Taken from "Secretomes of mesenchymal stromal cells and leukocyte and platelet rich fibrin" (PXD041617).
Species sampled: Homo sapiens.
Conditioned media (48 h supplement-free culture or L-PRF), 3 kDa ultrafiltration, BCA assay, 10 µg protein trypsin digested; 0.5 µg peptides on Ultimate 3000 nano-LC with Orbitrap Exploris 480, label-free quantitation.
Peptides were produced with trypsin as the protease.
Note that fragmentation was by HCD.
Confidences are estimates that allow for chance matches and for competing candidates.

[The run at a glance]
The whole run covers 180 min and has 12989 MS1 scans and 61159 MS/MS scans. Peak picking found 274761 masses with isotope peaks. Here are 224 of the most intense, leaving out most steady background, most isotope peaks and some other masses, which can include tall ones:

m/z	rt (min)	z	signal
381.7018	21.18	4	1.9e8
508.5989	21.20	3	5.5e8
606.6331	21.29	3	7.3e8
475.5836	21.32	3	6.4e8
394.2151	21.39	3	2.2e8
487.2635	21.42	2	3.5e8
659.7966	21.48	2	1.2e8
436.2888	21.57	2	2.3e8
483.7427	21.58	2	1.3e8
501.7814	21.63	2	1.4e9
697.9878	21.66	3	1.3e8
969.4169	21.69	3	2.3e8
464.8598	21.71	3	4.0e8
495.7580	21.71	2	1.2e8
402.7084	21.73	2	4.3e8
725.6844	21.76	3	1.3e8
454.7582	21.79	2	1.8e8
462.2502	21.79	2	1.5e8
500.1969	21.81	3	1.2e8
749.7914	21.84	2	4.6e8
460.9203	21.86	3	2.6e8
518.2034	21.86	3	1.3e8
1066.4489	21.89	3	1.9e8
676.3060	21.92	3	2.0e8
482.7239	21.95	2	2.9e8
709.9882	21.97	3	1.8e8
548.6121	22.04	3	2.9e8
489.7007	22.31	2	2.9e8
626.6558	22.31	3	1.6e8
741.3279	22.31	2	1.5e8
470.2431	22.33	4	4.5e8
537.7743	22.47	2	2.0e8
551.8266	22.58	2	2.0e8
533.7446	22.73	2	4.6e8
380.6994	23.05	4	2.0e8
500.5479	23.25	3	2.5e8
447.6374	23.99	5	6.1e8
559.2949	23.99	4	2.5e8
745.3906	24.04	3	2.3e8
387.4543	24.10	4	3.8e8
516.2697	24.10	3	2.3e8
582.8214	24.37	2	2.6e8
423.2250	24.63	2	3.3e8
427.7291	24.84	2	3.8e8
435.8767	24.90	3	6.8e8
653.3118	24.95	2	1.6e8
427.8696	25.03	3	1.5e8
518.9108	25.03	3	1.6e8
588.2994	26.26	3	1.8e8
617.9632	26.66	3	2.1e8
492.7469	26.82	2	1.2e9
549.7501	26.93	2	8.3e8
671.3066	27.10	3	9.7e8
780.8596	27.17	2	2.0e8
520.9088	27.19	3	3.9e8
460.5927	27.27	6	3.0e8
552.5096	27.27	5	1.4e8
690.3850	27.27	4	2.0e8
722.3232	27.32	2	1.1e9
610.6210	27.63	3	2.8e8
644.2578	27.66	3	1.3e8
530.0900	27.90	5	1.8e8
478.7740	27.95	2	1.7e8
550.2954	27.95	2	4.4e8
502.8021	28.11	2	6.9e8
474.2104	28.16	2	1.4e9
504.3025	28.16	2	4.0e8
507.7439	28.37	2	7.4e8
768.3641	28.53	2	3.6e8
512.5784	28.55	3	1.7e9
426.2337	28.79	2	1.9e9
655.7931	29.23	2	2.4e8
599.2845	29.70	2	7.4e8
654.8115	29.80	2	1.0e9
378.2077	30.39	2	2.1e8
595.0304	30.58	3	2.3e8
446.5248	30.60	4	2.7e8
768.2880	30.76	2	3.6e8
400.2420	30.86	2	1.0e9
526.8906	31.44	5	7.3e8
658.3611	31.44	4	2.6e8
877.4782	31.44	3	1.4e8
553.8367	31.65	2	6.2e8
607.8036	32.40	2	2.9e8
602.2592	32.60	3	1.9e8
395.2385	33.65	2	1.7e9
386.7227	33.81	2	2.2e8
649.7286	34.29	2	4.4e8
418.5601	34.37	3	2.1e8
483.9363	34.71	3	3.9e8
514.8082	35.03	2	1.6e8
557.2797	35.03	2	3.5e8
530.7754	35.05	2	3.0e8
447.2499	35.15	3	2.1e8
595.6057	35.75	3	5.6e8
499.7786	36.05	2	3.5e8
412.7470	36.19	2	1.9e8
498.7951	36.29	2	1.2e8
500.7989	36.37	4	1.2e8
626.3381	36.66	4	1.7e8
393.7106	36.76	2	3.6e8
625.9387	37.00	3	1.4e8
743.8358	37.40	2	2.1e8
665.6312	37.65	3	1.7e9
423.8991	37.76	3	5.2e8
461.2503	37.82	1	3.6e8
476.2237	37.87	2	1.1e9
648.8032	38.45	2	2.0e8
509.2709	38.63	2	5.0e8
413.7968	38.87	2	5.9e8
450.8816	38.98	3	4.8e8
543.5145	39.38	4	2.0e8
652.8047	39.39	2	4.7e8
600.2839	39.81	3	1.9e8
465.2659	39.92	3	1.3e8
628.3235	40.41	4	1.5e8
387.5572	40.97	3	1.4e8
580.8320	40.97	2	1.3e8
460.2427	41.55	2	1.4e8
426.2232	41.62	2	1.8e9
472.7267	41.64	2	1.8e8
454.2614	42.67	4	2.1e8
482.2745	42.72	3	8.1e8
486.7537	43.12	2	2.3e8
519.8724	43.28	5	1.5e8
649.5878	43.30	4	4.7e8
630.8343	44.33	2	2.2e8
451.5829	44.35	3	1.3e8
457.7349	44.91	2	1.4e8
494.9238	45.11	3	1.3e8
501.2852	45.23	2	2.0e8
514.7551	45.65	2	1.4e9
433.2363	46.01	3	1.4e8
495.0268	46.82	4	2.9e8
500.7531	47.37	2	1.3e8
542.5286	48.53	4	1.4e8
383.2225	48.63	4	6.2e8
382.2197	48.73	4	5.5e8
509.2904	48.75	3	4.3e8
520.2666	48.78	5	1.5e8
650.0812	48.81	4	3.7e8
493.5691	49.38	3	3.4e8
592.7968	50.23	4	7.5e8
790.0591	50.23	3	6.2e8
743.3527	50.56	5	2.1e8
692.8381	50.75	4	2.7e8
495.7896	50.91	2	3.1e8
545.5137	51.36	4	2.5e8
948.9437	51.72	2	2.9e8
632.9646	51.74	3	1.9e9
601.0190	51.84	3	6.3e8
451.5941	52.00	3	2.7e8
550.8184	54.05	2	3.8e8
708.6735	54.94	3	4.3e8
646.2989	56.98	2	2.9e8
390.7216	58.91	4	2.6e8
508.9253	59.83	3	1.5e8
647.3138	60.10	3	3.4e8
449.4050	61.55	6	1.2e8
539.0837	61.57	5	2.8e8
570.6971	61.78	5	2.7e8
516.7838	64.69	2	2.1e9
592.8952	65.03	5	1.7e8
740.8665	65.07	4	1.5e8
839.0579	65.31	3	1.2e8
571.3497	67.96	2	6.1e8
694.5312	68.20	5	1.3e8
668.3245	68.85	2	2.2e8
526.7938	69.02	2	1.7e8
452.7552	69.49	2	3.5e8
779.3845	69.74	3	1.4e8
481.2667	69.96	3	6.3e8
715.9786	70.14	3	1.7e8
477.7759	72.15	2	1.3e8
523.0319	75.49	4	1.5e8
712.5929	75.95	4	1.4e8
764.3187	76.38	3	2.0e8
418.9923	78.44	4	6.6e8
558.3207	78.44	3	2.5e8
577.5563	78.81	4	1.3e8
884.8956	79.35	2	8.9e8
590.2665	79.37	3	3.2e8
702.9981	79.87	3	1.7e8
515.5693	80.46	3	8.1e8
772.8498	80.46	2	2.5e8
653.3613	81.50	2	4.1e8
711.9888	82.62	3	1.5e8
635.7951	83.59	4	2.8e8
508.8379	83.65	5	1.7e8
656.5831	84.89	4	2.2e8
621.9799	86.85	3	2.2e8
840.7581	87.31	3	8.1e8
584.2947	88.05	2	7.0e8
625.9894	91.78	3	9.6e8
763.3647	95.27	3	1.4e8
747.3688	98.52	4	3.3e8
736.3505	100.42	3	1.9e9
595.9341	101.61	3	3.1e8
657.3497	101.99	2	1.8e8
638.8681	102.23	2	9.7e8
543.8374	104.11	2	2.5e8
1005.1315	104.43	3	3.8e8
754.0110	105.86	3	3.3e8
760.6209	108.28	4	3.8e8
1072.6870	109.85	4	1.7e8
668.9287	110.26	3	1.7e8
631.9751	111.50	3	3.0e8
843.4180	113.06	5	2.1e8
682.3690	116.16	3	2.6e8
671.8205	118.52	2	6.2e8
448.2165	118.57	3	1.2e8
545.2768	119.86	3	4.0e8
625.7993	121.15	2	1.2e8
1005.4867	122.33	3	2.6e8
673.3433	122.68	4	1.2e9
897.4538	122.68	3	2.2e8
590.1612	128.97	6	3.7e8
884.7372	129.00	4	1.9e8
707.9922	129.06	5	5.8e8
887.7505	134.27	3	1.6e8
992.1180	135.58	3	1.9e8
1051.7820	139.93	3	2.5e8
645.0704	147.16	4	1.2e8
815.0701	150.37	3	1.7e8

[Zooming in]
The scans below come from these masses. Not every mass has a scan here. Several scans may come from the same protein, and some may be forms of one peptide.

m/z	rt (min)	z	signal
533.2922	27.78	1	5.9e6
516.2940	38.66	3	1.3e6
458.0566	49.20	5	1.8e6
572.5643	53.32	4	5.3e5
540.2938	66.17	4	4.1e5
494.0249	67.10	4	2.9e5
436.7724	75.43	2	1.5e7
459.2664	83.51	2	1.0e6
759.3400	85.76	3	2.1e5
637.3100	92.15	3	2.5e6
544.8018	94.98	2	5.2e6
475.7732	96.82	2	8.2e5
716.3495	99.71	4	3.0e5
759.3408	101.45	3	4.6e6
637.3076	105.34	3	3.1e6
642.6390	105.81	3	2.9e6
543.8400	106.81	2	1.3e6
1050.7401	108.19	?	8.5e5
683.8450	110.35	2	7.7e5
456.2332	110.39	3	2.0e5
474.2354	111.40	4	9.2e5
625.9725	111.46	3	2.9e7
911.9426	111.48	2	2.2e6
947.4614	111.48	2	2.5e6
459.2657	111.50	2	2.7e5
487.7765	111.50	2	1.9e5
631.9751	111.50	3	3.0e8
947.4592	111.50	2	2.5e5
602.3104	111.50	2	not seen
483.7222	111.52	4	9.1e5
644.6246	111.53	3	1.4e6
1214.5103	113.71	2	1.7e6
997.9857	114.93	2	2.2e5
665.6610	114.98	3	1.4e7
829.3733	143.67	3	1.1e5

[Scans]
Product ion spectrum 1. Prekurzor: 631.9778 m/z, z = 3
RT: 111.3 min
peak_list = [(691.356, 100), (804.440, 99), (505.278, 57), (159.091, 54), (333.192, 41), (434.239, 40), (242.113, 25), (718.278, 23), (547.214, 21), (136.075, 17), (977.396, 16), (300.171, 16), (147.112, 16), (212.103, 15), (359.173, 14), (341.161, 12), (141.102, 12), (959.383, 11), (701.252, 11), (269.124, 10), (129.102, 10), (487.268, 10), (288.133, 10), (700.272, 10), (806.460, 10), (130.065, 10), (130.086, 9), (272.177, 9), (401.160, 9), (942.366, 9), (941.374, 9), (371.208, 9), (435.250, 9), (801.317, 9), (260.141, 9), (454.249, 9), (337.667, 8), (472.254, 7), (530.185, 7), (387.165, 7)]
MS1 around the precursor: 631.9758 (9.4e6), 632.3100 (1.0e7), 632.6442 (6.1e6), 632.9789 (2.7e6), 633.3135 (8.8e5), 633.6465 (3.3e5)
Suggested sequence: ASTPNGYDNGIIWATWK - 90%
Source protein: Fibrinogen gamma chain (FGG, P02679)
Identified fragments:
* 691.356 = y5
* 804.440 = y6
* 505.278 = y4
* 159.091 = imm. W
* 333.192 = y2
* 434.239 = y3
* 242.113 = b3-18
* 547.214 = PNGYD internal
* 136.075 = imm. Y
* 977.396 = b10
* 300.171 = IW internal
* 147.112 = y1
* 212.103 = PN internal
* 359.173 = WAT internal
* 341.161 = WAT-18 internal
* 959.383 = b10-18
* 269.124 = PNG internal
* 129.102 = y1-18
* 487.268 = y4-18
* 288.133 = TW internal
* 130.086 = y1-17
* 272.177 = IW-28 internal
* 371.208 = IWA internal
* 260.141 = TW-28 internal
* 337.667 = y5-17^2
* 472.254 = IWAT internal

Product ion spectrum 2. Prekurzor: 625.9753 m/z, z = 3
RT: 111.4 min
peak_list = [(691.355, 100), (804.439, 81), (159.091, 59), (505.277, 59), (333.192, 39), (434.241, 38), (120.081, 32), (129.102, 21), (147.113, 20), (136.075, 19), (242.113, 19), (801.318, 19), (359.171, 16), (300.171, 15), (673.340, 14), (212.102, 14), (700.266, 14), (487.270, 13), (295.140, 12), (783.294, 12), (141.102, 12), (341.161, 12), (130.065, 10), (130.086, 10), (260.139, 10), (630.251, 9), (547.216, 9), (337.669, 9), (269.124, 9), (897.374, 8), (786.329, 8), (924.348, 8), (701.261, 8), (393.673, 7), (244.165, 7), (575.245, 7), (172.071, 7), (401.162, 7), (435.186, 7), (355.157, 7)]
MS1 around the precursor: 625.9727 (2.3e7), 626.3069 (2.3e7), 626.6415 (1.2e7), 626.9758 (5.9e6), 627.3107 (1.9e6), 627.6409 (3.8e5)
Suggested sequence: AST[Dehydrated]PNGYDNGIIWATWK - 15%; ASTPNGYD[Dehydrated]NGIIWATWK - 15%; AS[Dehydrated]TPNGYDNGIIWATWK - 10%
Source protein: Fibrinogen gamma chain (FGG, P02679), if the peptide is right
Identified fragments under the best match:
* 691.355 = y5
* 804.439 = y6
* 159.091 = imm. W
* 505.277 = y4
* 333.192 = y2
* 434.241 = y3
* 129.102 = y1-18
* 147.113 = y1
* 136.075 = imm. Y
* 242.113 = b3
* 359.171 = WAT internal
* 300.171 = IW internal
* 673.340 = y5-18
* 212.102 = PN internal
* 487.270 = y4-18
* 295.140 = T[Dehydrated]PN internal
* 341.161 = WAT-18 internal
* 130.086 = y1-17
* 547.216 = PNGYD internal
* 337.669 = y5-17^2
* 269.124 = PNG internal
* 172.071 = NG internal

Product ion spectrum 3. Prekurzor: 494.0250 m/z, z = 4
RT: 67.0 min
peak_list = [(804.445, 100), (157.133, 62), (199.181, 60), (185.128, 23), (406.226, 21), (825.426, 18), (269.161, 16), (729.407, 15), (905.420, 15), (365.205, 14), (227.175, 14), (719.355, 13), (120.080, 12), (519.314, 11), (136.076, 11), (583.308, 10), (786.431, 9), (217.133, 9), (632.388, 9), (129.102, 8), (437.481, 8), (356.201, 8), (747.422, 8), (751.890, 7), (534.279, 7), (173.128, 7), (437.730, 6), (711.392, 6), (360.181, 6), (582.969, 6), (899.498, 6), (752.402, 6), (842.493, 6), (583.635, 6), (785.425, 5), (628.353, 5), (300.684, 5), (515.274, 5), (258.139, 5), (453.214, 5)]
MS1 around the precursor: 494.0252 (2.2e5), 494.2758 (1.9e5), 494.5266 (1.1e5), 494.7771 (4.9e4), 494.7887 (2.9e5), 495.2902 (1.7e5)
Suggested sequence: IIPFNRLTIGEGQQHHL - 99%
Source protein: Fibrinogen gamma chain (FGG, P02679)
Identified fragments:
* 199.181 = a2
* 406.226 = y3
* 825.426 = y14^2
* 269.161 = y2
* 729.407 = PFNRLT internal
* 905.420 = y8
* 227.175 = b2
* 719.355 = y6
* 120.080 = imm. F
* 136.076 = y3^3
* 583.308 = y15^3 M+1
* 437.481 = y15^4
* 751.890 = y13^2
* 534.279 = y4
* 437.730 = y15^4 M+1
* 711.392 = b13-18^2
* 360.181 = y6^2
* 582.969 = y15^3
* 628.353 = PFNRL internal
* 515.274 = PFNR internal
* 453.214 = y8^2

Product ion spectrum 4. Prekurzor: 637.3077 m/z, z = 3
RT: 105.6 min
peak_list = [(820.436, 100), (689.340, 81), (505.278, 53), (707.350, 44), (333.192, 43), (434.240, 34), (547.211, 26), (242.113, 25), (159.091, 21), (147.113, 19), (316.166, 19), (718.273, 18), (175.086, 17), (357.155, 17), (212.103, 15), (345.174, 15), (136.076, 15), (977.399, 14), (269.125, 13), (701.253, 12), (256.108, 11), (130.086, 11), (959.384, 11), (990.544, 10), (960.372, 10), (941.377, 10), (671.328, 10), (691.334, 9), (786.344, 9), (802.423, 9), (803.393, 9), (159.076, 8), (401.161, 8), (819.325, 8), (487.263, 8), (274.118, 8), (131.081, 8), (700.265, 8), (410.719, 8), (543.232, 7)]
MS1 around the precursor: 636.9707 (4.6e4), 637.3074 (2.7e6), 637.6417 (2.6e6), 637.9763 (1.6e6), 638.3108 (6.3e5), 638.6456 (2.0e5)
Relative to scan 1, this peptide measures about 15.99 Da heavier. The peaks in common include that scan's b10, y1, y2, y3 and y4. Moved by the same mass: that scan's y5 to 707.350, y6 to 820.436.
Suggested sequence: ASTPNGYDNGIIW[Oxidation]ATWK - 90%
Source protein: Fibrinogen gamma chain (FGG, P02679)
Identified fragments:
* 820.436 = y6
* 689.340 = y5-18
* 505.278 = y4
* 707.350 = y5
* 333.192 = y2
* 434.240 = y3
* 547.211 = PNGYD internal
* 242.113 = b3-18
* 159.091 = imm. W
* 147.113 = y1
* 316.166 = y2-17
* 212.103 = PN internal
* 345.174 = y5-18^2
* 136.076 = imm. Y
* 977.399 = b10
* 269.125 = PNG internal
* 130.086 = y1-17
* 959.384 = b10-18
* 990.544 = y8
* 960.372 = b10-17
* 802.423 = y6-18
* 159.076 = b2
* 487.263 = y4-18
* 274.118 = W[Oxidation]A internal
* 131.081 = a2
* 410.719 = y6^2

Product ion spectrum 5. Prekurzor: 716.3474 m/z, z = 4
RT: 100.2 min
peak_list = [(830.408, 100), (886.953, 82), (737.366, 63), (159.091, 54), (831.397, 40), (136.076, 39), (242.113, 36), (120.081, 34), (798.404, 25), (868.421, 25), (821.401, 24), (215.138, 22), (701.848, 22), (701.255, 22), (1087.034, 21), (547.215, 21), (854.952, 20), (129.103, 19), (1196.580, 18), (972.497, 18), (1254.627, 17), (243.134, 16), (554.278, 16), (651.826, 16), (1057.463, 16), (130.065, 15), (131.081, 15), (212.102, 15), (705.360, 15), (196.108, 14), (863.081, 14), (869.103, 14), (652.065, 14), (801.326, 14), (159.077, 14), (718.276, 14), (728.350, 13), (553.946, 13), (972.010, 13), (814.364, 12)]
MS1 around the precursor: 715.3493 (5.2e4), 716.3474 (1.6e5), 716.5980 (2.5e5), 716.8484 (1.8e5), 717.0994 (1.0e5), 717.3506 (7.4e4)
Suggested sequence: ASTPNGYDNGIIWATWKTRWYSM[Oxidation]K - 90%
Source protein: Fibrinogen gamma chain (FGG, P02679)
Identified fragments:
* 830.408 = y12^2
* 886.953 = y13^2
* 737.366 = y11^2
* 159.091 = imm. W
* 136.076 = imm. Y
* 242.113 = b3-18
* 798.404 = y12-64^2
* 868.421 = y21^3
* 821.401 = y12-18^2
* 701.848 = y10^2
* 547.215 = PNGYD internal
* 854.952 = y13-64^2
* 129.103 = y1-18
* 1196.580 = y19^2
* 554.278 = y12^3 M+1
* 131.081 = a2
* 212.102 = PN internal
* 159.077 = b2
* 728.350 = y11-18^2
* 553.946 = y12^3
* 972.010 = y15^2

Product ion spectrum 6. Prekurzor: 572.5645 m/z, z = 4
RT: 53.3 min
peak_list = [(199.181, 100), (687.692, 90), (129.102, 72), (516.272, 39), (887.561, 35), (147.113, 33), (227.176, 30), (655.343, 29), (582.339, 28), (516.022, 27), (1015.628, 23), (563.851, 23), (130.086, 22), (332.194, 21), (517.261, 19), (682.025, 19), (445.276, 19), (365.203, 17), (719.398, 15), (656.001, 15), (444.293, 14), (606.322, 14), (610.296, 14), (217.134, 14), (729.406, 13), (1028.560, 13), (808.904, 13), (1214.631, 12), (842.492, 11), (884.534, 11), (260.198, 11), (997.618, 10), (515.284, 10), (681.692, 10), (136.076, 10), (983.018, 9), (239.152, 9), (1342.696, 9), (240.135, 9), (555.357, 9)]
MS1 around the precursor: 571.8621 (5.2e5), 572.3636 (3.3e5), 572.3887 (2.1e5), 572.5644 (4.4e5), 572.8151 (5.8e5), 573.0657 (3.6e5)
Against scan 3, this peptide measures about 314.16 Da heavier. Shared peaks include that scan's b2. Moved by the same mass, divided by the ion's charge: that scan's y6^2 to 517.261 (y10^2 here), y8^2 to 610.296 (y12^2 here), y15^3 to 687.692 (y19^3 here), y15^4 to 516.022 (y19^4 here).
Suggested sequence: IIPFNRLTIGEGQ[Deamidated]QHHLGGAK - 55%; IIPFNRLTIGEGQQ[Deamidated]HHLGGAK - 40%
Source protein: Fibrinogen gamma chain (FGG, P02679)
Identified fragments under the best match:
* 199.181 = a2
* 687.692 = y19^3
* 129.102 = y1-18
* 516.272 = y15^3
* 147.113 = y1
* 227.176 = b2
* 655.343 = y18^3
* 582.339 = y6
* 516.022 = y19^4
* 130.086 = y1-17
* 332.194 = y4
* 517.261 = y10^2
* 445.276 = y5
* 719.398 = y7
* 606.322 = y17^3
* 610.296 = y12^2
* 729.406 = PFNRLT internal

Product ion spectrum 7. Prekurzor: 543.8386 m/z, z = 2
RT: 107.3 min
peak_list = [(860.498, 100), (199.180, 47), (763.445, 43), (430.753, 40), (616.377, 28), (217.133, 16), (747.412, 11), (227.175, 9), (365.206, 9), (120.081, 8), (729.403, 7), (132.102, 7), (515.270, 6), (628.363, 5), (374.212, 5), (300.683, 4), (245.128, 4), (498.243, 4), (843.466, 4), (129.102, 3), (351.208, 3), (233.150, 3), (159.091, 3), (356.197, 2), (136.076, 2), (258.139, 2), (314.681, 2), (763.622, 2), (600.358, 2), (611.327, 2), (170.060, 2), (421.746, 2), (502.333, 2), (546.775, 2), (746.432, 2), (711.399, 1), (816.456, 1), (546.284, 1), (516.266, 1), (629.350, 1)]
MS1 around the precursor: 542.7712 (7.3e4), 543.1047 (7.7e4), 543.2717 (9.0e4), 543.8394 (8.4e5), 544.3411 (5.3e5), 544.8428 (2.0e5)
Suggested sequence: IIPFNRLTI - 99%
Source protein: Fibrinogen gamma chain (FGG, P02679)
Identified fragments:
* 860.498 = y7
* 199.180 = a2
* 763.445 = y6
* 430.753 = y7^2
* 616.377 = y5
* 217.133 = PF-28 internal
* 227.175 = b2
* 120.081 = imm. F
* 729.403 = PFNRLT internal
* 132.102 = y1
* 515.270 = PFNR internal
* 245.128 = PF internal
* 843.466 = y7-17
* 233.150 = y2
* 421.746 = y7-18^2
* 502.333 = y4

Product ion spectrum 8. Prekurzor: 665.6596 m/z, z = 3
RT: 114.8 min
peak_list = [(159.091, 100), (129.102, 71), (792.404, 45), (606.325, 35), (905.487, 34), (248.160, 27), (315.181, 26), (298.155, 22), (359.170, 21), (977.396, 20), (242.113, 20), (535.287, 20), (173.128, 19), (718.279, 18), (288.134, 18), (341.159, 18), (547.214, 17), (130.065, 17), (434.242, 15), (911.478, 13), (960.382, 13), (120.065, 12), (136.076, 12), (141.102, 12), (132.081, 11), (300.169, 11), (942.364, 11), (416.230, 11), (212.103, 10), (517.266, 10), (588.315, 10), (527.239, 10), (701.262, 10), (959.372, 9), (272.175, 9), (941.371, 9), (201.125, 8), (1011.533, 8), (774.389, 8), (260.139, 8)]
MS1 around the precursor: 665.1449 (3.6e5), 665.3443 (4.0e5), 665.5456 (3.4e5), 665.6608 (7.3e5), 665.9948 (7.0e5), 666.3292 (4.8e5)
Against scan 1, this peptide measures about 101.05 Da heavier. Recurring here: scan 1's b10. Moved by the same mass: scan 1's y1 to 248.160 (y2 here), y2 to 434.242 (y3 here), y3 to 535.287 (y4 here), y4 to 606.325 (y5 here), y5 to 792.404 (y6 here).
Suggested sequence: ASTPNGYDNGIIWATWKT - 90%
Source protein: Fibrinogen gamma chain (FGG, P02679)
Identified fragments:
* 159.091 = imm. W
* 792.404 = y6
* 606.325 = y5
* 905.487 = y7
* 248.160 = y2
* 315.181 = WK internal
* 359.170 = WAT internal
* 977.396 = b10
* 242.113 = b3-18
* 535.287 = y4
* 288.134 = TW internal
* 341.159 = WAT-18 internal
* 547.214 = PNGYD internal
* 434.242 = y3
* 120.065 = y1
* 136.076 = imm. Y
* 300.169 = IW internal
* 416.230 = y3-18
* 212.103 = PN internal
* 588.315 = y5-18
* 272.175 = IW-28 internal
* 774.389 = y6-18
* 260.139 = TW-28 internal

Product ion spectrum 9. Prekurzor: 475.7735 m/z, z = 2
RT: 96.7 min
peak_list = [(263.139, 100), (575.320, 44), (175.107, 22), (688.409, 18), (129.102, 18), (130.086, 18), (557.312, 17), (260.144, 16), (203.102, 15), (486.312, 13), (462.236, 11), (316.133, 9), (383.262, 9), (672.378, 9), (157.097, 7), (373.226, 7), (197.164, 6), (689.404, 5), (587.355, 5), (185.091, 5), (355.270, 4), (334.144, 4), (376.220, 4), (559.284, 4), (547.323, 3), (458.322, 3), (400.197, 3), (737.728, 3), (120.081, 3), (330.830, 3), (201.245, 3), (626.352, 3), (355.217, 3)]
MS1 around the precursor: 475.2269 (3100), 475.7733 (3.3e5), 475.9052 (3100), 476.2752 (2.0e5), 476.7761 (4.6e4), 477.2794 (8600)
Suggested sequence: TTMKIIPF - 98%
Source protein: Fibrinogen gamma chain (FGG, P02679)
Identified fragments:
* 263.139 = y2
* 575.320 = b5
* 175.107 = a2
* 688.409 = b6
* 557.312 = b5-18
* 260.144 = MK internal
* 203.102 = b2
* 486.312 = MKII internal
* 462.236 = b4
* 316.133 = b3-18
* 373.226 = MKI internal
* 185.091 = b2-18
* 355.270 = KII internal
* 334.144 = b3
* 376.220 = y3
* 547.323 = a5
* 120.081 = imm. F

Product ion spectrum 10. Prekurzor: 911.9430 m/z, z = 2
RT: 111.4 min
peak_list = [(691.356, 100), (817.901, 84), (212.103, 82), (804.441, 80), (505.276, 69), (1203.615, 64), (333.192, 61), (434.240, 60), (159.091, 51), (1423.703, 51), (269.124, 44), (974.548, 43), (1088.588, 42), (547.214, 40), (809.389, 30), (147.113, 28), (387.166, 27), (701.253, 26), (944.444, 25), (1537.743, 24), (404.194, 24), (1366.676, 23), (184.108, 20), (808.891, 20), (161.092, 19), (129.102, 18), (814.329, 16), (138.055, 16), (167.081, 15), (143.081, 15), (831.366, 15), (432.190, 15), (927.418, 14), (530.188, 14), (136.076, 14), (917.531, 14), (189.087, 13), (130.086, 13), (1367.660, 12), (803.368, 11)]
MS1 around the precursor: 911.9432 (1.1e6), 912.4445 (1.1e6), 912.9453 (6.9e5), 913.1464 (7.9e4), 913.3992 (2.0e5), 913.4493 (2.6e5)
Against scan 1, this peptide measures about 71.04 Da lighter. The two peak together, so the shorter may have broken off the longer in the ion source. Shared peaks include that scan's y1, y2, y3, y4, y5 and y6.
Suggested sequence: STPNGYDNGIIWATWK - 99%
Source protein: Fibrinogen gamma chain (FGG, P02679)
Identified fragments:
* 691.356 = y5
* 817.901 = y14^2
* 212.103 = PN internal
* 804.441 = y6
* 505.276 = y4
* 1203.615 = y10
* 333.192 = y2
* 434.240 = y3
* 159.091 = imm. W
* 1423.703 = y12
* 269.124 = PNG internal
* 974.548 = y8
* 1088.588 = y9
* 547.214 = PNGYD internal
* 809.389 = y14-17^2
* 147.113 = y1
* 1537.743 = y13
* 1366.676 = y11
* 184.108 = PN-28 internal
* 808.891 = y14-18^2
* 161.092 = a2
* 129.102 = y1-18
* 432.190 = PNGY internal
* 136.076 = imm. Y
* 917.531 = y7
* 189.087 = b2
* 130.086 = y1-17

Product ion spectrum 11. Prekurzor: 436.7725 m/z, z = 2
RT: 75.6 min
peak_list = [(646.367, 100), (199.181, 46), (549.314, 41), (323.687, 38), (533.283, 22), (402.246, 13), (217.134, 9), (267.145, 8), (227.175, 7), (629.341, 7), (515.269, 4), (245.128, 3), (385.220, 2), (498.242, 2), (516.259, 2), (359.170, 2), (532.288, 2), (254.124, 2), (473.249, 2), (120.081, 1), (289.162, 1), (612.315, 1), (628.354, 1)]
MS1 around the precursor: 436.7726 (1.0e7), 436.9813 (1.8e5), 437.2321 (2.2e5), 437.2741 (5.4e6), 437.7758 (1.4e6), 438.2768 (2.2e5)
Compared with scan 7, this peptide measures about 214.13 Da lighter. The peaks in common include that scan's b2. Shifted by that mass, divided by the ion's charge: scan 7's y5 to 402.246 (y3 here), y6 to 549.314 (y4 here), y7 to 646.367 (y5 here), y7^2 to 323.687 (y5^2 here).
Suggested sequence: IIPFNRL - 95%
Source protein: Fibrinogen gamma chain (FGG, P02679)
Identified fragments:
* 646.367 = y5
* 199.181 = a2
* 549.314 = y4
* 323.687 = y5^2
* 402.246 = y3
* 217.134 = PF-28 internal
* 227.175 = b2
* 629.341 = y5-17
* 515.269 = PFNR internal
* 245.128 = PF internal
* 385.220 = y3-17
* 359.170 = PFN internal
* 532.288 = y4-17
* 120.081 = imm. F

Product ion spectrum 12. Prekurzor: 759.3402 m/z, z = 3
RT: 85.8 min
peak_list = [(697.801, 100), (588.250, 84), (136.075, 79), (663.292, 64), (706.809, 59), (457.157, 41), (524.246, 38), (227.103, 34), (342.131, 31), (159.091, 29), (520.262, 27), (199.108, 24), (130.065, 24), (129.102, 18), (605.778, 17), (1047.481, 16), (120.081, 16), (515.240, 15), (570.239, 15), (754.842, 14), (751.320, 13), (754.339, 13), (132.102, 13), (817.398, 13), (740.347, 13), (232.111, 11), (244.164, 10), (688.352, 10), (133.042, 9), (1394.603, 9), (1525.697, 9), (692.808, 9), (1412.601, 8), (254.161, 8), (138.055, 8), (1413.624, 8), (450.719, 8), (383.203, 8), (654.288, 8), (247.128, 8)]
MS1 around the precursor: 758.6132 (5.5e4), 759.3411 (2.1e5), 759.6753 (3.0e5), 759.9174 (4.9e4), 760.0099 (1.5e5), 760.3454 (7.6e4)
Suggested sequence: RPEHPAETEYDSLYPEDDL - 99%
Source protein: Fibrinogen gamma chain (FGG, P02679)
Identified fragments:
* 697.801 = b12-18^2
* 588.250 = y5
* 136.075 = imm. Y
* 663.292 = b11^2
* 706.809 = b12^2
* 457.157 = PEDD internal
* 524.246 = b9^2
* 227.103 = PE internal
* 342.131 = PED internal
* 520.262 = b4
* 199.108 = PE-28 internal
* 605.778 = b10^2
* 1047.481 = b9
* 515.240 = b9-18^2
* 570.239 = y5-18
* 754.842 = b13-17^2
* 751.320 = y6
* 754.339 = b13-18^2
* 132.102 = y1
* 817.398 = b7
* 688.352 = b6
* 1394.603 = b12-18
* 1525.697 = b13
* 1412.601 = b12
* 254.161 = b2
* 450.719 = b8-18^2
* 383.203 = b3
* 654.288 = b11-18^2
* 247.128 = y2

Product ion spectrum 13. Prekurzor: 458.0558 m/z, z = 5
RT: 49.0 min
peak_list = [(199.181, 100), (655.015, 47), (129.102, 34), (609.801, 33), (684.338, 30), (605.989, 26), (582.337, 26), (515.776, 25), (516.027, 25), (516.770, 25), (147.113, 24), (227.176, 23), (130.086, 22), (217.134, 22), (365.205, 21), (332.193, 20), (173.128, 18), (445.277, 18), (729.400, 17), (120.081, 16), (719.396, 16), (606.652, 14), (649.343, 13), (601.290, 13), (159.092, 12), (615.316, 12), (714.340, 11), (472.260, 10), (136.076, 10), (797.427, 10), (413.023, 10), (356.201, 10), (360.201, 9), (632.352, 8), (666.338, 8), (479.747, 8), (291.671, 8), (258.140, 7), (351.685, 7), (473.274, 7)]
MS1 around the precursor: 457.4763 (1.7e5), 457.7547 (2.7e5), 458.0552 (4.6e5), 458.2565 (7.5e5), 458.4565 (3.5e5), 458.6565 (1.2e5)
Relative to scan 3, the neutral mass is about 313.17 Da heavier. Shared peaks include scan 3's b2. Shifted by that mass, divided by the ion's charge: that scan's y2 to 582.337 (y6 here), y3 to 719.396 (y7 here), y6^2 to 516.770 (y10^2 here), y8^2 to 609.801 (y12^2 here).
Suggested sequence: IIPFNRLTIGEGQQHHLGGAK - 99%
Source protein: Fibrinogen gamma chain (FGG, P02679)
Identified fragments:
* 199.181 = a2
* 655.015 = y18^3
* 129.102 = y1-18
* 609.801 = y12^2
* 605.989 = y17^3
* 582.337 = y6
* 516.770 = y10^2
* 147.113 = y1
* 227.176 = b2
* 130.086 = y1-17
* 332.193 = y4
* 445.277 = y5
* 729.400 = PFNRLT internal
* 120.081 = imm. F
* 719.396 = y7
* 601.290 = y12-17^2
* 360.201 = y7^2
* 666.338 = y13^2
* 479.747 = y9-17^2
* 291.671 = y6^2
* 351.685 = y7-17^2

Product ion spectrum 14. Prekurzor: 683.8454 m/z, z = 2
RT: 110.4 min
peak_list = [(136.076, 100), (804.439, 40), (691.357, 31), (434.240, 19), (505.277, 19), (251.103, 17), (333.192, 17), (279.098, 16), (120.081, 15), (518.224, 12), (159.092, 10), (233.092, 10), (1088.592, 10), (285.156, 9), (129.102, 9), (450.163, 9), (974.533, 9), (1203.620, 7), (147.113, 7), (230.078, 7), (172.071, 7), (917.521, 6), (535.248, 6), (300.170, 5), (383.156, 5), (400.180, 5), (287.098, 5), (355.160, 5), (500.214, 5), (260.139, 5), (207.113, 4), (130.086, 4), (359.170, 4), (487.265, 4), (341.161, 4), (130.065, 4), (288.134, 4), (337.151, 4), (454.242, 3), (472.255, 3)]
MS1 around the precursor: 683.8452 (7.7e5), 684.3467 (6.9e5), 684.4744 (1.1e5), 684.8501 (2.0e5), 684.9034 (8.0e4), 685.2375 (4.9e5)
Compared with scan 10, this peptide measures about 456.20 Da lighter. Shared peaks include that scan's y2, y3, y4, y5, y6, y7, y9 and y10.
Suggested sequence: YDNGIIWATWK - 99%
Source protein: Fibrinogen gamma chain (FGG, P02679)
Identified fragments:
* 136.076 = imm. Y
* 804.439 = y6
* 691.357 = y5
* 434.240 = y3
* 505.277 = y4
* 251.103 = a2
* 333.192 = y2
* 279.098 = b2
* 159.092 = imm. W
* 1088.592 = y9
* 285.156 = NGI internal
* 129.102 = y1-18
* 450.163 = b4
* 1203.620 = y10
* 147.113 = y1
* 230.078 = DN internal
* 172.071 = NG internal
* 917.521 = y7
* 300.170 = IW internal
* 400.180 = DNGI internal
* 287.098 = DNG internal
* 260.139 = TW-28 internal
* 130.086 = y1-17
* 359.170 = WAT internal
* 487.265 = y4-18
* 341.161 = WAT-18 internal
* 288.134 = TW internal
* 472.255 = IWAT internal

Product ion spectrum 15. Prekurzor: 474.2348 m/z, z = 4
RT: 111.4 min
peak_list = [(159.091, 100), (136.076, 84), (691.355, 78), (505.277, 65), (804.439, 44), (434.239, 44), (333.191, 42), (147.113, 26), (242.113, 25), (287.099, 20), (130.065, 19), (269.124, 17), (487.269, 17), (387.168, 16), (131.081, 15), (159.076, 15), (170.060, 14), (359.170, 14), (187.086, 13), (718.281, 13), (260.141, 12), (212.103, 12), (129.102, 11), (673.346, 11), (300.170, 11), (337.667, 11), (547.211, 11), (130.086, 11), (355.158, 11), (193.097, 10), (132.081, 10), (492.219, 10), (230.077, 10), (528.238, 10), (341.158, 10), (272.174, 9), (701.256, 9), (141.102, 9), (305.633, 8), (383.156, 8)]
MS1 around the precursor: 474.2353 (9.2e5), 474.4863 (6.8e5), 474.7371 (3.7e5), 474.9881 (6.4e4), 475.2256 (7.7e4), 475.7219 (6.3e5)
The same neutral mass as scan 1, at another charge and at about the same time. The peaks in common include that scan's y1, y2, y3, y4, y5 and y6.
Suggested sequence: ASTPNGYDNGIIWATWK - 99%
Source protein: Fibrinogen gamma chain (FGG, P02679)
Identified fragments:
* 159.091 = imm. W
* 136.076 = imm. Y
* 691.355 = y5
* 505.277 = y4
* 804.439 = y6
* 434.239 = y3
* 333.191 = y2
* 147.113 = y1
* 242.113 = b3-18
* 287.099 = DNG internal
* 269.124 = PNG internal
* 487.269 = y4-18
* 131.081 = a2
* 159.076 = b2
* 359.170 = WAT internal
* 212.103 = PN internal
* 129.102 = y1-18
* 673.346 = y5-18
* 300.170 = IW internal
* 337.667 = y5-17^2
* 547.211 = PNGYD internal
* 130.086 = y1-17
* 230.077 = DN internal
* 528.238 = b6
* 341.158 = WAT-18 internal
* 272.174 = IW-28 internal

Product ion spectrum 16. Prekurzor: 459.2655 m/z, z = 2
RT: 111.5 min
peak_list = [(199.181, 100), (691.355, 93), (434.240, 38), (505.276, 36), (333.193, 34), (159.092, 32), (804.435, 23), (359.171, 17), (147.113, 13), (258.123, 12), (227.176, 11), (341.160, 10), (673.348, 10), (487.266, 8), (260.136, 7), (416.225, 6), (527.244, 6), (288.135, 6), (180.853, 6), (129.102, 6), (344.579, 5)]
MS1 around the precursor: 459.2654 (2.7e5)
Relative to scan 14, the neutral mass is about 449.16 Da lighter. Recurring here: scan 14's y1, y2, y3, y4, y5 and y6.
Suggested sequence: IIWATWK - 99%
Source protein: Fibrinogen gamma chain (FGG, P02679)
Identified fragments:
* 199.181 = a2
* 691.355 = y5
* 434.240 = y3
* 505.276 = y4
* 333.193 = y2
* 159.092 = imm. W
* 804.435 = y6
* 359.171 = WAT internal
* 147.113 = y1
* 258.123 = WA internal
* 227.176 = b2
* 341.160 = WAT-18 internal
* 673.348 = y5-18
* 487.266 = y4-18
* 416.225 = y3-18
* 288.135 = TW internal
* 129.102 = y1-18

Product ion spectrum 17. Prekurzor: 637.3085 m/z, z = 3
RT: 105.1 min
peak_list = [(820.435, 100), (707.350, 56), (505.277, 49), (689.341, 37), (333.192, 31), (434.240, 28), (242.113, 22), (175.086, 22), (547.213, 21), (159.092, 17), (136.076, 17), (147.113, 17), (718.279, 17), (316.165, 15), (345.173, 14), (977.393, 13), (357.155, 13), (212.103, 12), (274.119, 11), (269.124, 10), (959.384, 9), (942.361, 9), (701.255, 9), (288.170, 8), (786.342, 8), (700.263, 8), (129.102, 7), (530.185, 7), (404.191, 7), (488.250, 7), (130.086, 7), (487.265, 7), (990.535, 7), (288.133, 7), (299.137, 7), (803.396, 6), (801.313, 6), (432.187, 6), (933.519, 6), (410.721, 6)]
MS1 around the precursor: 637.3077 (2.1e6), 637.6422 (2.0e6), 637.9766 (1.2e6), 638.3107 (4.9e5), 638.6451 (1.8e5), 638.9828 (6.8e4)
Same precursor as scan 4. Recurring here: scan 4's y1, y2, y3, y4, y5, y6, y6^2 and y8.
Suggested sequence: ASTPNGYDNGIIW[Oxidation]ATWK - 90%
Source protein: Fibrinogen gamma chain (FGG, P02679)
Identified fragments:
* 820.435 = y6
* 707.350 = y5
* 505.277 = y4
* 689.341 = y5-18
* 333.192 = y2
* 434.240 = y3
* 242.113 = b3-18
* 547.213 = PNGYD internal
* 159.092 = imm. W
* 136.076 = imm. Y
* 147.113 = y1
* 316.165 = y2-17
* 345.173 = y5-18^2
* 977.393 = b10
* 212.103 = PN internal
* 274.119 = W[Oxidation]A internal
* 269.124 = PNG internal
* 959.384 = b10-18
* 129.102 = y1-18
* 488.250 = y4-17
* 130.086 = y1-17
* 487.265 = y4-18
* 990.535 = y8
* 288.133 = TW internal
* 432.187 = PNGY internal
* 933.519 = y7
* 410.721 = y6^2

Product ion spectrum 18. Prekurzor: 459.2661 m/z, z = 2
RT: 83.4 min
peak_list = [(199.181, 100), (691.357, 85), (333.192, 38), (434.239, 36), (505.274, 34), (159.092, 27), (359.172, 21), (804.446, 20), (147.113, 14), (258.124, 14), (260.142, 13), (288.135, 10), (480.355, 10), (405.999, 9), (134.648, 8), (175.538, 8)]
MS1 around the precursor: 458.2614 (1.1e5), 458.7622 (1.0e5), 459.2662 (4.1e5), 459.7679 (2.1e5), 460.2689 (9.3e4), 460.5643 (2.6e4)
Same precursor as scan 16, but 28 min earlier. Shared peaks include scan 16's y1, y2, y3, y4, y5 and y6.
Suggested sequence: IIWATWK - 99%
Source protein: Fibrinogen gamma chain (FGG, P02679)
Identified fragments:
* 199.181 = a2
* 691.357 = y5
* 333.192 = y2
* 434.239 = y3
* 505.274 = y4
* 159.092 = imm. W
* 359.172 = WAT internal
* 804.446 = y6
* 147.113 = y1
* 258.124 = WA internal
* 288.135 = TW internal

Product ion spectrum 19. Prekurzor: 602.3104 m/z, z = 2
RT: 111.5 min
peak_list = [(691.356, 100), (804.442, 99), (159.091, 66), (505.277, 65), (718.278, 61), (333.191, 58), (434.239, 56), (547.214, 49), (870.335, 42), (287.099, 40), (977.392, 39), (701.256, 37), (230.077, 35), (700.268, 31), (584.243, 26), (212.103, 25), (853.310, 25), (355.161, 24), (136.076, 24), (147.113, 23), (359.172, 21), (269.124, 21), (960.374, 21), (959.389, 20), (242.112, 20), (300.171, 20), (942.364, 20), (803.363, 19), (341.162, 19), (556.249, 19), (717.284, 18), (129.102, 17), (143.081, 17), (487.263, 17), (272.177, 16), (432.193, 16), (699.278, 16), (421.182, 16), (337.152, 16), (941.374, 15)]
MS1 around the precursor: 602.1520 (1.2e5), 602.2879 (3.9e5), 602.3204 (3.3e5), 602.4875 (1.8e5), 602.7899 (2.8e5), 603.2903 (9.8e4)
Relative to scan 14, this peptide measures about 163.07 Da lighter. Recurring here: scan 14's y1, y2, y3, y4, y5 and y6. Shifted by that mass: that scan's b4 to 287.099 (b3 here).
Suggested sequence: DNGIIWATWK - 99%
Source protein: Fibrinogen gamma chain (FGG, P02679)
Identified fragments:
* 691.356 = y5
* 804.442 = y6
* 159.091 = imm. W
* 505.277 = y4
* 333.191 = y2
* 434.239 = y3
* 287.099 = b3
* 230.077 = b2
* 147.113 = y1
* 359.172 = WAT internal
* 300.171 = IW internal
* 341.162 = WAT-18 internal
* 129.102 = y1-18
* 487.263 = y4-18
* 272.177 = IW-28 internal

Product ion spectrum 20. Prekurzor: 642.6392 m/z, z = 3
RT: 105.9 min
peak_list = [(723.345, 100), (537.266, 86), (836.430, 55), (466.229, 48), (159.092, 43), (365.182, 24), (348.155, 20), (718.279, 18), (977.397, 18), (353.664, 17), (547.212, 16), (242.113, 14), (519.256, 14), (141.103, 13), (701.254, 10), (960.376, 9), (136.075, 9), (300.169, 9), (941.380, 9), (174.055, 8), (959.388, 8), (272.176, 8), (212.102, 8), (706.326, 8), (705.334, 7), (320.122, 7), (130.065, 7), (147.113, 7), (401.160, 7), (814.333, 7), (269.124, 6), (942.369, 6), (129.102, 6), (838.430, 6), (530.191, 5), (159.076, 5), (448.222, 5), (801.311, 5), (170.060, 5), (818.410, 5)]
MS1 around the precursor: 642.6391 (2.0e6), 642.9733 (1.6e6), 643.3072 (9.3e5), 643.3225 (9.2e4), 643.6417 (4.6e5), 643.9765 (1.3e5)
Relative to scan 1, the neutral mass is about 31.98 Da heavier. The peaks in common include that scan's b10 and y1. Shifted by that mass: scan 1's y2 to 365.182, y3 to 466.229, y4 to 537.266, y5 to 723.345, y6 to 836.430.
Suggested sequence: ASTPNGYDNGIIWATW[Dioxidation]K - 90%
Source protein: Fibrinogen gamma chain (FGG, P02679)
Identified fragments:
* 723.345 = y5
* 537.266 = y4
* 836.430 = y6
* 466.229 = y3
* 159.092 = imm. W
* 365.182 = y2
* 348.155 = y2-17
* 977.397 = b10
* 353.664 = y5-17^2
* 547.212 = PNGYD internal
* 242.113 = b3-18
* 519.256 = y4-18
* 960.376 = b10-17
* 136.075 = imm. Y
* 300.169 = IW internal
* 959.388 = b10-18
* 272.176 = IW-28 internal
* 212.102 = PN internal
* 705.334 = y5-18
* 320.122 = TW[Dioxidation] internal
* 147.113 = y1
* 269.124 = PNG internal
* 129.102 = y1-18
* 159.076 = b2
* 448.222 = y3-18

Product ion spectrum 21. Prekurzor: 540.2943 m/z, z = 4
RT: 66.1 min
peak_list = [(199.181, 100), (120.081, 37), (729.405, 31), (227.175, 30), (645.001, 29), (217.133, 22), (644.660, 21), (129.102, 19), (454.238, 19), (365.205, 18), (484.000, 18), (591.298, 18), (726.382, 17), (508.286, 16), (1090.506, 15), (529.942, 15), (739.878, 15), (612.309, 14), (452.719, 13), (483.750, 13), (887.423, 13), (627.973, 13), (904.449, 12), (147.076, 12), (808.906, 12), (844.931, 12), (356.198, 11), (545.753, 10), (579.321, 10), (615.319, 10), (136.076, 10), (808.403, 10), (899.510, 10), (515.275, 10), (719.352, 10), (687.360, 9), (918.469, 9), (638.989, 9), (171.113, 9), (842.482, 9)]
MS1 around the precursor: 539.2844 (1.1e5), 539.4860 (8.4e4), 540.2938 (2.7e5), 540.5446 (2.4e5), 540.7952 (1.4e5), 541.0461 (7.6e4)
Relative to scan 13, the neutral mass is about 128.09 Da lighter. The peaks in common include that scan's b2. Moved by the same mass, divided by the ion's charge: that scan's y6 to 454.238 (y5 here), y7 to 591.298 (y6 here), y10^2 to 452.719 (y9^2 here), y12^2 to 545.753 (y11^2 here), y18^3 to 612.309 (y17^3 here).
Suggested sequence: IIPFNRLTIGEGQQHHLGGA - 90%
Source protein: Fibrinogen gamma chain (FGG, P02679)
Identified fragments:
* 199.181 = a2
* 120.081 = imm. F
* 729.405 = PFNRLT internal
* 227.175 = b2
* 644.660 = y18^3
* 454.238 = y5
* 484.000 = y18^4 M+1
* 591.298 = y6
* 1090.506 = y11
* 612.309 = y17^3
* 452.719 = y9^2
* 483.750 = y18^4
* 887.423 = y9-17
* 904.449 = y9
* 147.076 = y2
* 545.753 = y11^2
* 719.352 = y7
* 171.113 = IG internal

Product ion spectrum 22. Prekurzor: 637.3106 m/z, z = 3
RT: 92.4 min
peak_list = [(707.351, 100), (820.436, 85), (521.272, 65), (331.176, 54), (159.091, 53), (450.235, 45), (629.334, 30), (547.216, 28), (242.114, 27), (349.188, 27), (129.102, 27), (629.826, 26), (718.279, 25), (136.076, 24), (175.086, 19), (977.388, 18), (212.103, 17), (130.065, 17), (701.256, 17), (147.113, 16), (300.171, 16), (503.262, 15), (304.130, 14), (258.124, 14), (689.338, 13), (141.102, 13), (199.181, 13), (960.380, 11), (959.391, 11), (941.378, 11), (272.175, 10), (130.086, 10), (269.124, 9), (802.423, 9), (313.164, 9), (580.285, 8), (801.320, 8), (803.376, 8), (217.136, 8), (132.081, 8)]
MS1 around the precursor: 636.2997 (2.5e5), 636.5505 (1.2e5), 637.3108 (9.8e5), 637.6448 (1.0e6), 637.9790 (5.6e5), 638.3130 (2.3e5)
Suggested sequence: ASTPNGYDNGIIWATW[Oxidation]K - 40%
Source protein: Fibrinogen gamma chain (FGG, P02679), if the peptide is right
Identified fragments:
* 707.351 = y5
* 820.436 = y6
* 521.272 = y4
* 331.176 = y2-18
* 159.091 = imm. W
* 450.235 = y3
* 547.216 = PNGYD internal
* 242.114 = b3-18
* 349.188 = y2
* 129.102 = y1-18
* 136.076 = imm. Y
* 977.388 = b10
* 212.103 = PN internal
* 147.113 = y1
* 300.171 = IW internal
* 503.262 = y4-18
* 304.130 = TW[Oxidation] internal
* 258.124 = WA internal
* 689.338 = y5-18
* 959.391 = b10-18
* 272.175 = IW-28 internal
* 130.086 = y1-17
* 269.124 = PNG internal
* 802.423 = y6-18

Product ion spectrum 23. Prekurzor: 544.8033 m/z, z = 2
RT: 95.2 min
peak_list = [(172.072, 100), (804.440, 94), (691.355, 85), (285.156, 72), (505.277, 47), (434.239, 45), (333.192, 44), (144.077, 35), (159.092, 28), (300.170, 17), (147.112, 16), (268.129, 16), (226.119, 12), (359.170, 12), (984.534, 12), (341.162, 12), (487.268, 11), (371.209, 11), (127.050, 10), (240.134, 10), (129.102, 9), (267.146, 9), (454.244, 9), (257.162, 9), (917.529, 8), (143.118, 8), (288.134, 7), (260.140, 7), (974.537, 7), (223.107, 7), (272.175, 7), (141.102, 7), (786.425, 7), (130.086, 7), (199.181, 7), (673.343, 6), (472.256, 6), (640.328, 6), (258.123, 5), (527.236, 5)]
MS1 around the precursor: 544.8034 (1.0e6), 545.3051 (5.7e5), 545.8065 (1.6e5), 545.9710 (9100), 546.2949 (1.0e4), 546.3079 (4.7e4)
Compared with scan 19, this peptide measures about 115.01 Da lighter. Shared peaks include scan 19's y1, y2, y3, y4, y5 and y6.
Suggested sequence: NGIIWATWK - 90%
Source protein: Fibrinogen gamma chain (FGG, P02679)
Identified fragments:
* 172.072 = b2
* 804.440 = y6
* 691.355 = y5
* 285.156 = b3
* 505.277 = y4
* 434.239 = y3
* 333.192 = y2
* 144.077 = a2
* 159.092 = imm. W
* 300.170 = IW internal
* 147.112 = y1
* 268.129 = b3-17
* 359.170 = WAT internal
* 341.162 = WAT-18 internal
* 487.268 = y4-18
* 371.209 = IWA internal
* 129.102 = y1-18
* 267.146 = b3-18
* 257.162 = a3
* 917.529 = y7
* 288.134 = TW internal
* 260.140 = TW-28 internal
* 974.537 = y8
* 272.175 = IW-28 internal
* 786.425 = y6-18
* 130.086 = y1-17
* 673.343 = y5-18
* 472.256 = IWAT internal
* 258.123 = WA internal

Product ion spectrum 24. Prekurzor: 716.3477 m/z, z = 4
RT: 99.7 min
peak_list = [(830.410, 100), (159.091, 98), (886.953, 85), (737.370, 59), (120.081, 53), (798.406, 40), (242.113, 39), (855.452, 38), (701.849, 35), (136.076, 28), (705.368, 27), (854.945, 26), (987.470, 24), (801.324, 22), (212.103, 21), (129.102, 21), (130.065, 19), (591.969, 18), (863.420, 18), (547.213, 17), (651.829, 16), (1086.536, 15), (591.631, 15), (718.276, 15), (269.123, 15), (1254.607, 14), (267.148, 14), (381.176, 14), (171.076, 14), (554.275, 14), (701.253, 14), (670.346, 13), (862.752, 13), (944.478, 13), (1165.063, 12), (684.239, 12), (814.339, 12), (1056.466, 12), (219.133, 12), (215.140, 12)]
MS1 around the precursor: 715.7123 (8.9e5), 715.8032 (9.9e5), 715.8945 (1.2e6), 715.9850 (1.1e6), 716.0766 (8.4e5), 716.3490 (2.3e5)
Same precursor as scan 5. Shared peaks include that scan's y10^2, y11^2, y12^2 and y13^2.
Suggested sequence: ASTPNGYDNGIIWATWKTRWYSM[Oxidation]K - 90%
Source protein: Fibrinogen gamma chain (FGG, P02679)
Identified fragments:
* 830.410 = y12^2
* 159.091 = imm. W
* 886.953 = y13^2
* 737.370 = y11^2
* 798.406 = y12-64^2
* 242.113 = b3-18
* 855.452 = y13-64^2 M+1
* 701.849 = y10^2
* 136.076 = imm. Y
* 705.368 = y11-64^2
* 854.945 = y13-64^2
* 987.470 = y7
* 212.103 = PN internal
* 129.102 = y1-18
* 591.969 = y13^3 M+1
* 547.213 = PNGYD internal
* 1086.536 = y17^2
* 591.631 = y13^3
* 269.123 = PNG internal
* 381.176 = y3

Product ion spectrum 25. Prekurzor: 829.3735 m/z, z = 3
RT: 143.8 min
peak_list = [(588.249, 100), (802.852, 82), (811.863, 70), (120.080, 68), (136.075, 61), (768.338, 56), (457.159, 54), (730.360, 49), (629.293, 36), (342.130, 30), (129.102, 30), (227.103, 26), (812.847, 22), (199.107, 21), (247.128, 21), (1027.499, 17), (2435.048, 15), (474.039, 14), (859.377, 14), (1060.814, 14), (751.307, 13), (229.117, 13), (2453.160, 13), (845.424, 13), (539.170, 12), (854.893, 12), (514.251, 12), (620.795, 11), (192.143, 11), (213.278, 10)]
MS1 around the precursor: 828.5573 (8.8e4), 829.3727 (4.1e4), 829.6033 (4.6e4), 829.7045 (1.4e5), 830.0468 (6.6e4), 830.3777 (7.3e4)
Relative to scan 12, this peptide measures about 210.10 Da heavier. Recurring here: that scan's y2, y5 and y6. Moved by the same mass, divided by the ion's charge: scan 12's b4 to 730.360 (b6 here), b7 to 1027.499 (b9 here), b9^2 to 629.293 (b11^2 here), b11^2 to 768.338 (b13^2 here), b12^2 to 811.863 (b14^2 here).
Suggested sequence: [Gln->pyro-Glu]-QVRPEHPAETEYDSLYPEDDL - 90%
Source protein: Fibrinogen gamma chain (FGG, P02679)
Identified fragments:
* 588.249 = y5
* 802.852 = b14-18^2
* 811.863 = b14^2
* 136.075 = imm. Y
* 768.338 = b13^2
* 730.360 = b6
* 629.293 = b11^2
* 342.130 = PED internal
* 227.103 = PE internal
* 199.107 = PE-28 internal
* 247.128 = y2
* 1027.499 = b9
* 751.307 = y6
* 229.117 = y2-18
* 514.251 = b9^2

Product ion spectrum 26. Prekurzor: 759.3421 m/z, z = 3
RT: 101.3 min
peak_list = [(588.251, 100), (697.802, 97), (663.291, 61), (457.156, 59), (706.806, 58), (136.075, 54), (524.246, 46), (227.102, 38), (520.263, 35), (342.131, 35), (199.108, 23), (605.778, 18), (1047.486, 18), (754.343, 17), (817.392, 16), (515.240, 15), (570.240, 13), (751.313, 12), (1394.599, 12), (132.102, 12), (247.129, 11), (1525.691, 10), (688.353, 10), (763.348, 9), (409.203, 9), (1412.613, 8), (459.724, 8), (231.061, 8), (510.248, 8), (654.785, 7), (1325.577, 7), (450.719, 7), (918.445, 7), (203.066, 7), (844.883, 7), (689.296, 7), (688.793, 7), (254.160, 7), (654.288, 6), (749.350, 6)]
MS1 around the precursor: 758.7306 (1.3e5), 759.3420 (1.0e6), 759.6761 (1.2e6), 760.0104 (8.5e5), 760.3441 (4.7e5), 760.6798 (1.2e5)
Same precursor as scan 12, but 15 min later. The peaks in common include scan 12's b11^2, b12, b12^2, b13, y1, y2, y5 and y6.
Suggested sequence: RPEHPAETEYDSLYPEDDL - 99%
Source protein: Fibrinogen gamma chain (FGG, P02679)
Identified fragments:
* 588.251 = y5
* 697.802 = b12-18^2
* 663.291 = b11^2
* 457.156 = PEDD internal
* 706.806 = b12^2
* 136.075 = imm. Y
* 524.246 = b9^2
* 227.102 = PE internal
* 520.263 = b4
* 342.131 = PED internal
* 199.108 = PE-28 internal
* 605.778 = b10^2
* 1047.486 = b9
* 754.343 = b13-18^2
* 817.392 = b7
* 515.240 = b9-18^2
* 570.240 = y5-18
* 751.313 = y6
* 1394.599 = b12-18
* 132.102 = y1
* 247.129 = y2
* 1525.691 = b13
* 688.353 = b6
* 763.348 = b13^2
* 409.203 = b7^2
* 1412.613 = b12
* 459.724 = b8^2
* 231.061 = DD internal
* 654.785 = b11-18^2 M+1
* 1325.577 = b11
* 450.719 = b8-18^2
* 918.445 = b8
* 203.066 = DS internal
* 844.883 = b14^2
* 254.160 = b2
* 654.288 = b11-18^2

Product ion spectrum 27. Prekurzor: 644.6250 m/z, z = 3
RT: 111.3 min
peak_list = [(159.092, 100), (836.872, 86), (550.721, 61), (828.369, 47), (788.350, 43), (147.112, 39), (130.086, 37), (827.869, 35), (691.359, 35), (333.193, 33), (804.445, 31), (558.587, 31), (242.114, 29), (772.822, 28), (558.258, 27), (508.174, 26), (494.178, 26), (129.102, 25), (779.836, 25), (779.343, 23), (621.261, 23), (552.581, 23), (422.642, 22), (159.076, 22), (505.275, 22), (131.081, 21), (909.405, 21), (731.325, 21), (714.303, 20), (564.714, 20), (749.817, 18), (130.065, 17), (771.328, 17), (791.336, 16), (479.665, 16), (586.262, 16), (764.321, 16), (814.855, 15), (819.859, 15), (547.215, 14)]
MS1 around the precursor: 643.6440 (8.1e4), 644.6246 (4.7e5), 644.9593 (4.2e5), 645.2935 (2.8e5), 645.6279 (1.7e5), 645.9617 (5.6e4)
Relative to scan 1, this peptide measures about 37.94 Da heavier. Shared peaks include that scan's y1, y2, y4, y5 and y6.
Suggested sequence: ASTPNGYDNGIIWATWK with a calcium ion in place of two protons (+37.947 Da) (unlocalised) - 90%
Source protein: Fibrinogen gamma chain (FGG, P02679)
Identified fragments:
* 159.092 = imm. W
* 836.872 = y14^2
* 828.369 = y14-17^2
* 788.350 = y13^2
* 147.112 = y1
* 130.086 = y1-17
* 827.869 = y14-18^2
* 691.359 = y5
* 333.193 = y2
* 804.445 = y6
* 242.114 = b3-18
* 129.102 = y1-18
* 779.836 = y13-17^2
* 779.343 = y13-18^2
* 159.076 = b2
* 505.275 = y4
* 131.081 = a2
* 731.325 = y12^2

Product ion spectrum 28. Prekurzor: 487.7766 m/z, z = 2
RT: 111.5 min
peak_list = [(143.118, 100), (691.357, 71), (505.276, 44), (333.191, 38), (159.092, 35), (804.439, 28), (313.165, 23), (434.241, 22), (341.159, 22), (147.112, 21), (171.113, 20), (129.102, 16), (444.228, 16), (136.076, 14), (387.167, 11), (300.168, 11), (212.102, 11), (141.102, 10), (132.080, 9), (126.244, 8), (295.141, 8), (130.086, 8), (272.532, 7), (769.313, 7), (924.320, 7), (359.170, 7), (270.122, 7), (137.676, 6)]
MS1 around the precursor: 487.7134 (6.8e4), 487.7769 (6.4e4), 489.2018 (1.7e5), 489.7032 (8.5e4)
Against scan 18, this peptide measures about 57.02 Da heavier. The peaks in common include scan 18's y1, y2, y3, y4, y5 and y6.
Suggested sequence: GIIWATWK - 99%
Source protein: Fibrinogen gamma chain (FGG, P02679)
Identified fragments:
* 143.118 = a2
* 691.357 = y5
* 505.276 = y4
* 333.191 = y2
* 159.092 = imm. W
* 804.439 = y6
* 434.241 = y3
* 341.159 = WAT-18 internal
* 147.112 = y1
* 171.113 = b2
* 129.102 = y1-18
* 300.168 = IW internal
* 130.086 = y1-17
* 359.170 = WAT internal

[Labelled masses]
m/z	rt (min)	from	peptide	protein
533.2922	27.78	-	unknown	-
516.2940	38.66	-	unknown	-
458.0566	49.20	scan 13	IIPFNRLTIGEGQQHHLGGAK	FGG
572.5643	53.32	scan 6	IIPFNRLTIGEGQ[Deamidated]QHHLGGAK (site uncertain)	FGG
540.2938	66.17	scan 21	IIPFNRLTIGEGQQHHLGGA	FGG
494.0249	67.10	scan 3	IIPFNRLTIGEGQQHHL	FGG
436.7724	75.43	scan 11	IIPFNRL	FGG
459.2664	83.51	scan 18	IIWATWK	FGG
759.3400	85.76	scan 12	RPEHPAETEYDSLYPEDDL	FGG
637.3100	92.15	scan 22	ASTPNGYDNGIIWATW[Oxidation]K (only a guess)	FGG, if the peptide is right
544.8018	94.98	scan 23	NGIIWATWK	FGG
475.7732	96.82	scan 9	TTMKIIPF	FGG
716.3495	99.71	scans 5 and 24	ASTPNGYDNGIIWATWKTRWYSM[Oxidation]K	FGG
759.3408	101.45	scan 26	RPEHPAETEYDSLYPEDDL	FGG
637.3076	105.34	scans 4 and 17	ASTPNGYDNGIIW[Oxidation]ATWK	FGG
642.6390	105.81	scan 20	ASTPNGYDNGIIWATW[Dioxidation]K	FGG
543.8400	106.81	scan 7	IIPFNRLTI	FGG
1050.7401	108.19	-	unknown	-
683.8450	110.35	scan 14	YDNGIIWATWK	FGG
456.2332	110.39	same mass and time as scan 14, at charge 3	YDNGIIWATWK	FGG
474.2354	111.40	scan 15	ASTPNGYDNGIIWATWK	FGG
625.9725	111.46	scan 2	AST[Dehydrated]PNGYDNGIIWATWK (only a guess)	FGG, if the peptide is right
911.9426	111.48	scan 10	STPNGYDNGIIWATWK	FGG
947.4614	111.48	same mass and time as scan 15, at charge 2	ASTPNGYDNGIIWATWK	FGG
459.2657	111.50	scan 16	IIWATWK	FGG
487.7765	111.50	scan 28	GIIWATWK	FGG
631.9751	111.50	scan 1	ASTPNGYDNGIIWATWK	FGG
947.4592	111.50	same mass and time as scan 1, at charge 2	ASTPNGYDNGIIWATWK	FGG
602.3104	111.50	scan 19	DNGIIWATWK	FGG
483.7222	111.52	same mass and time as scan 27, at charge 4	ASTPNGYDNGIIWATWK with a calcium ion in place of two protons (+37.947 Da) (unlocalised)	FGG
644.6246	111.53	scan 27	ASTPNGYDNGIIWATWK, carrying a calcium ion in place of two protons (+37.947 Da) at an undetermined site	FGG
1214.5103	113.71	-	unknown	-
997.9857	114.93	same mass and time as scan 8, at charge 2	ASTPNGYDNGIIWATWKT	FGG
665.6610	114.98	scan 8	ASTPNGYDNGIIWATWKT	FGG
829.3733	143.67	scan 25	[Gln->pyro-Glu]-QVRPEHPAETEYDSLYPEDDL	FGG

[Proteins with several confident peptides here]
- Scans 1, 3, 4, 5, 6, 7, 8, 9, 10, 11, 12, 13, 14, 15, 16, 17, 18, 19, 20, 21, 23, 24, 25, 26, 27 and 28: 17 peptides of Fibrinogen gamma chain (FGG, P02679). These scans cover residues 383-406 and 408-453 of its 453 residues. Scans 2 and 22 may belong here too.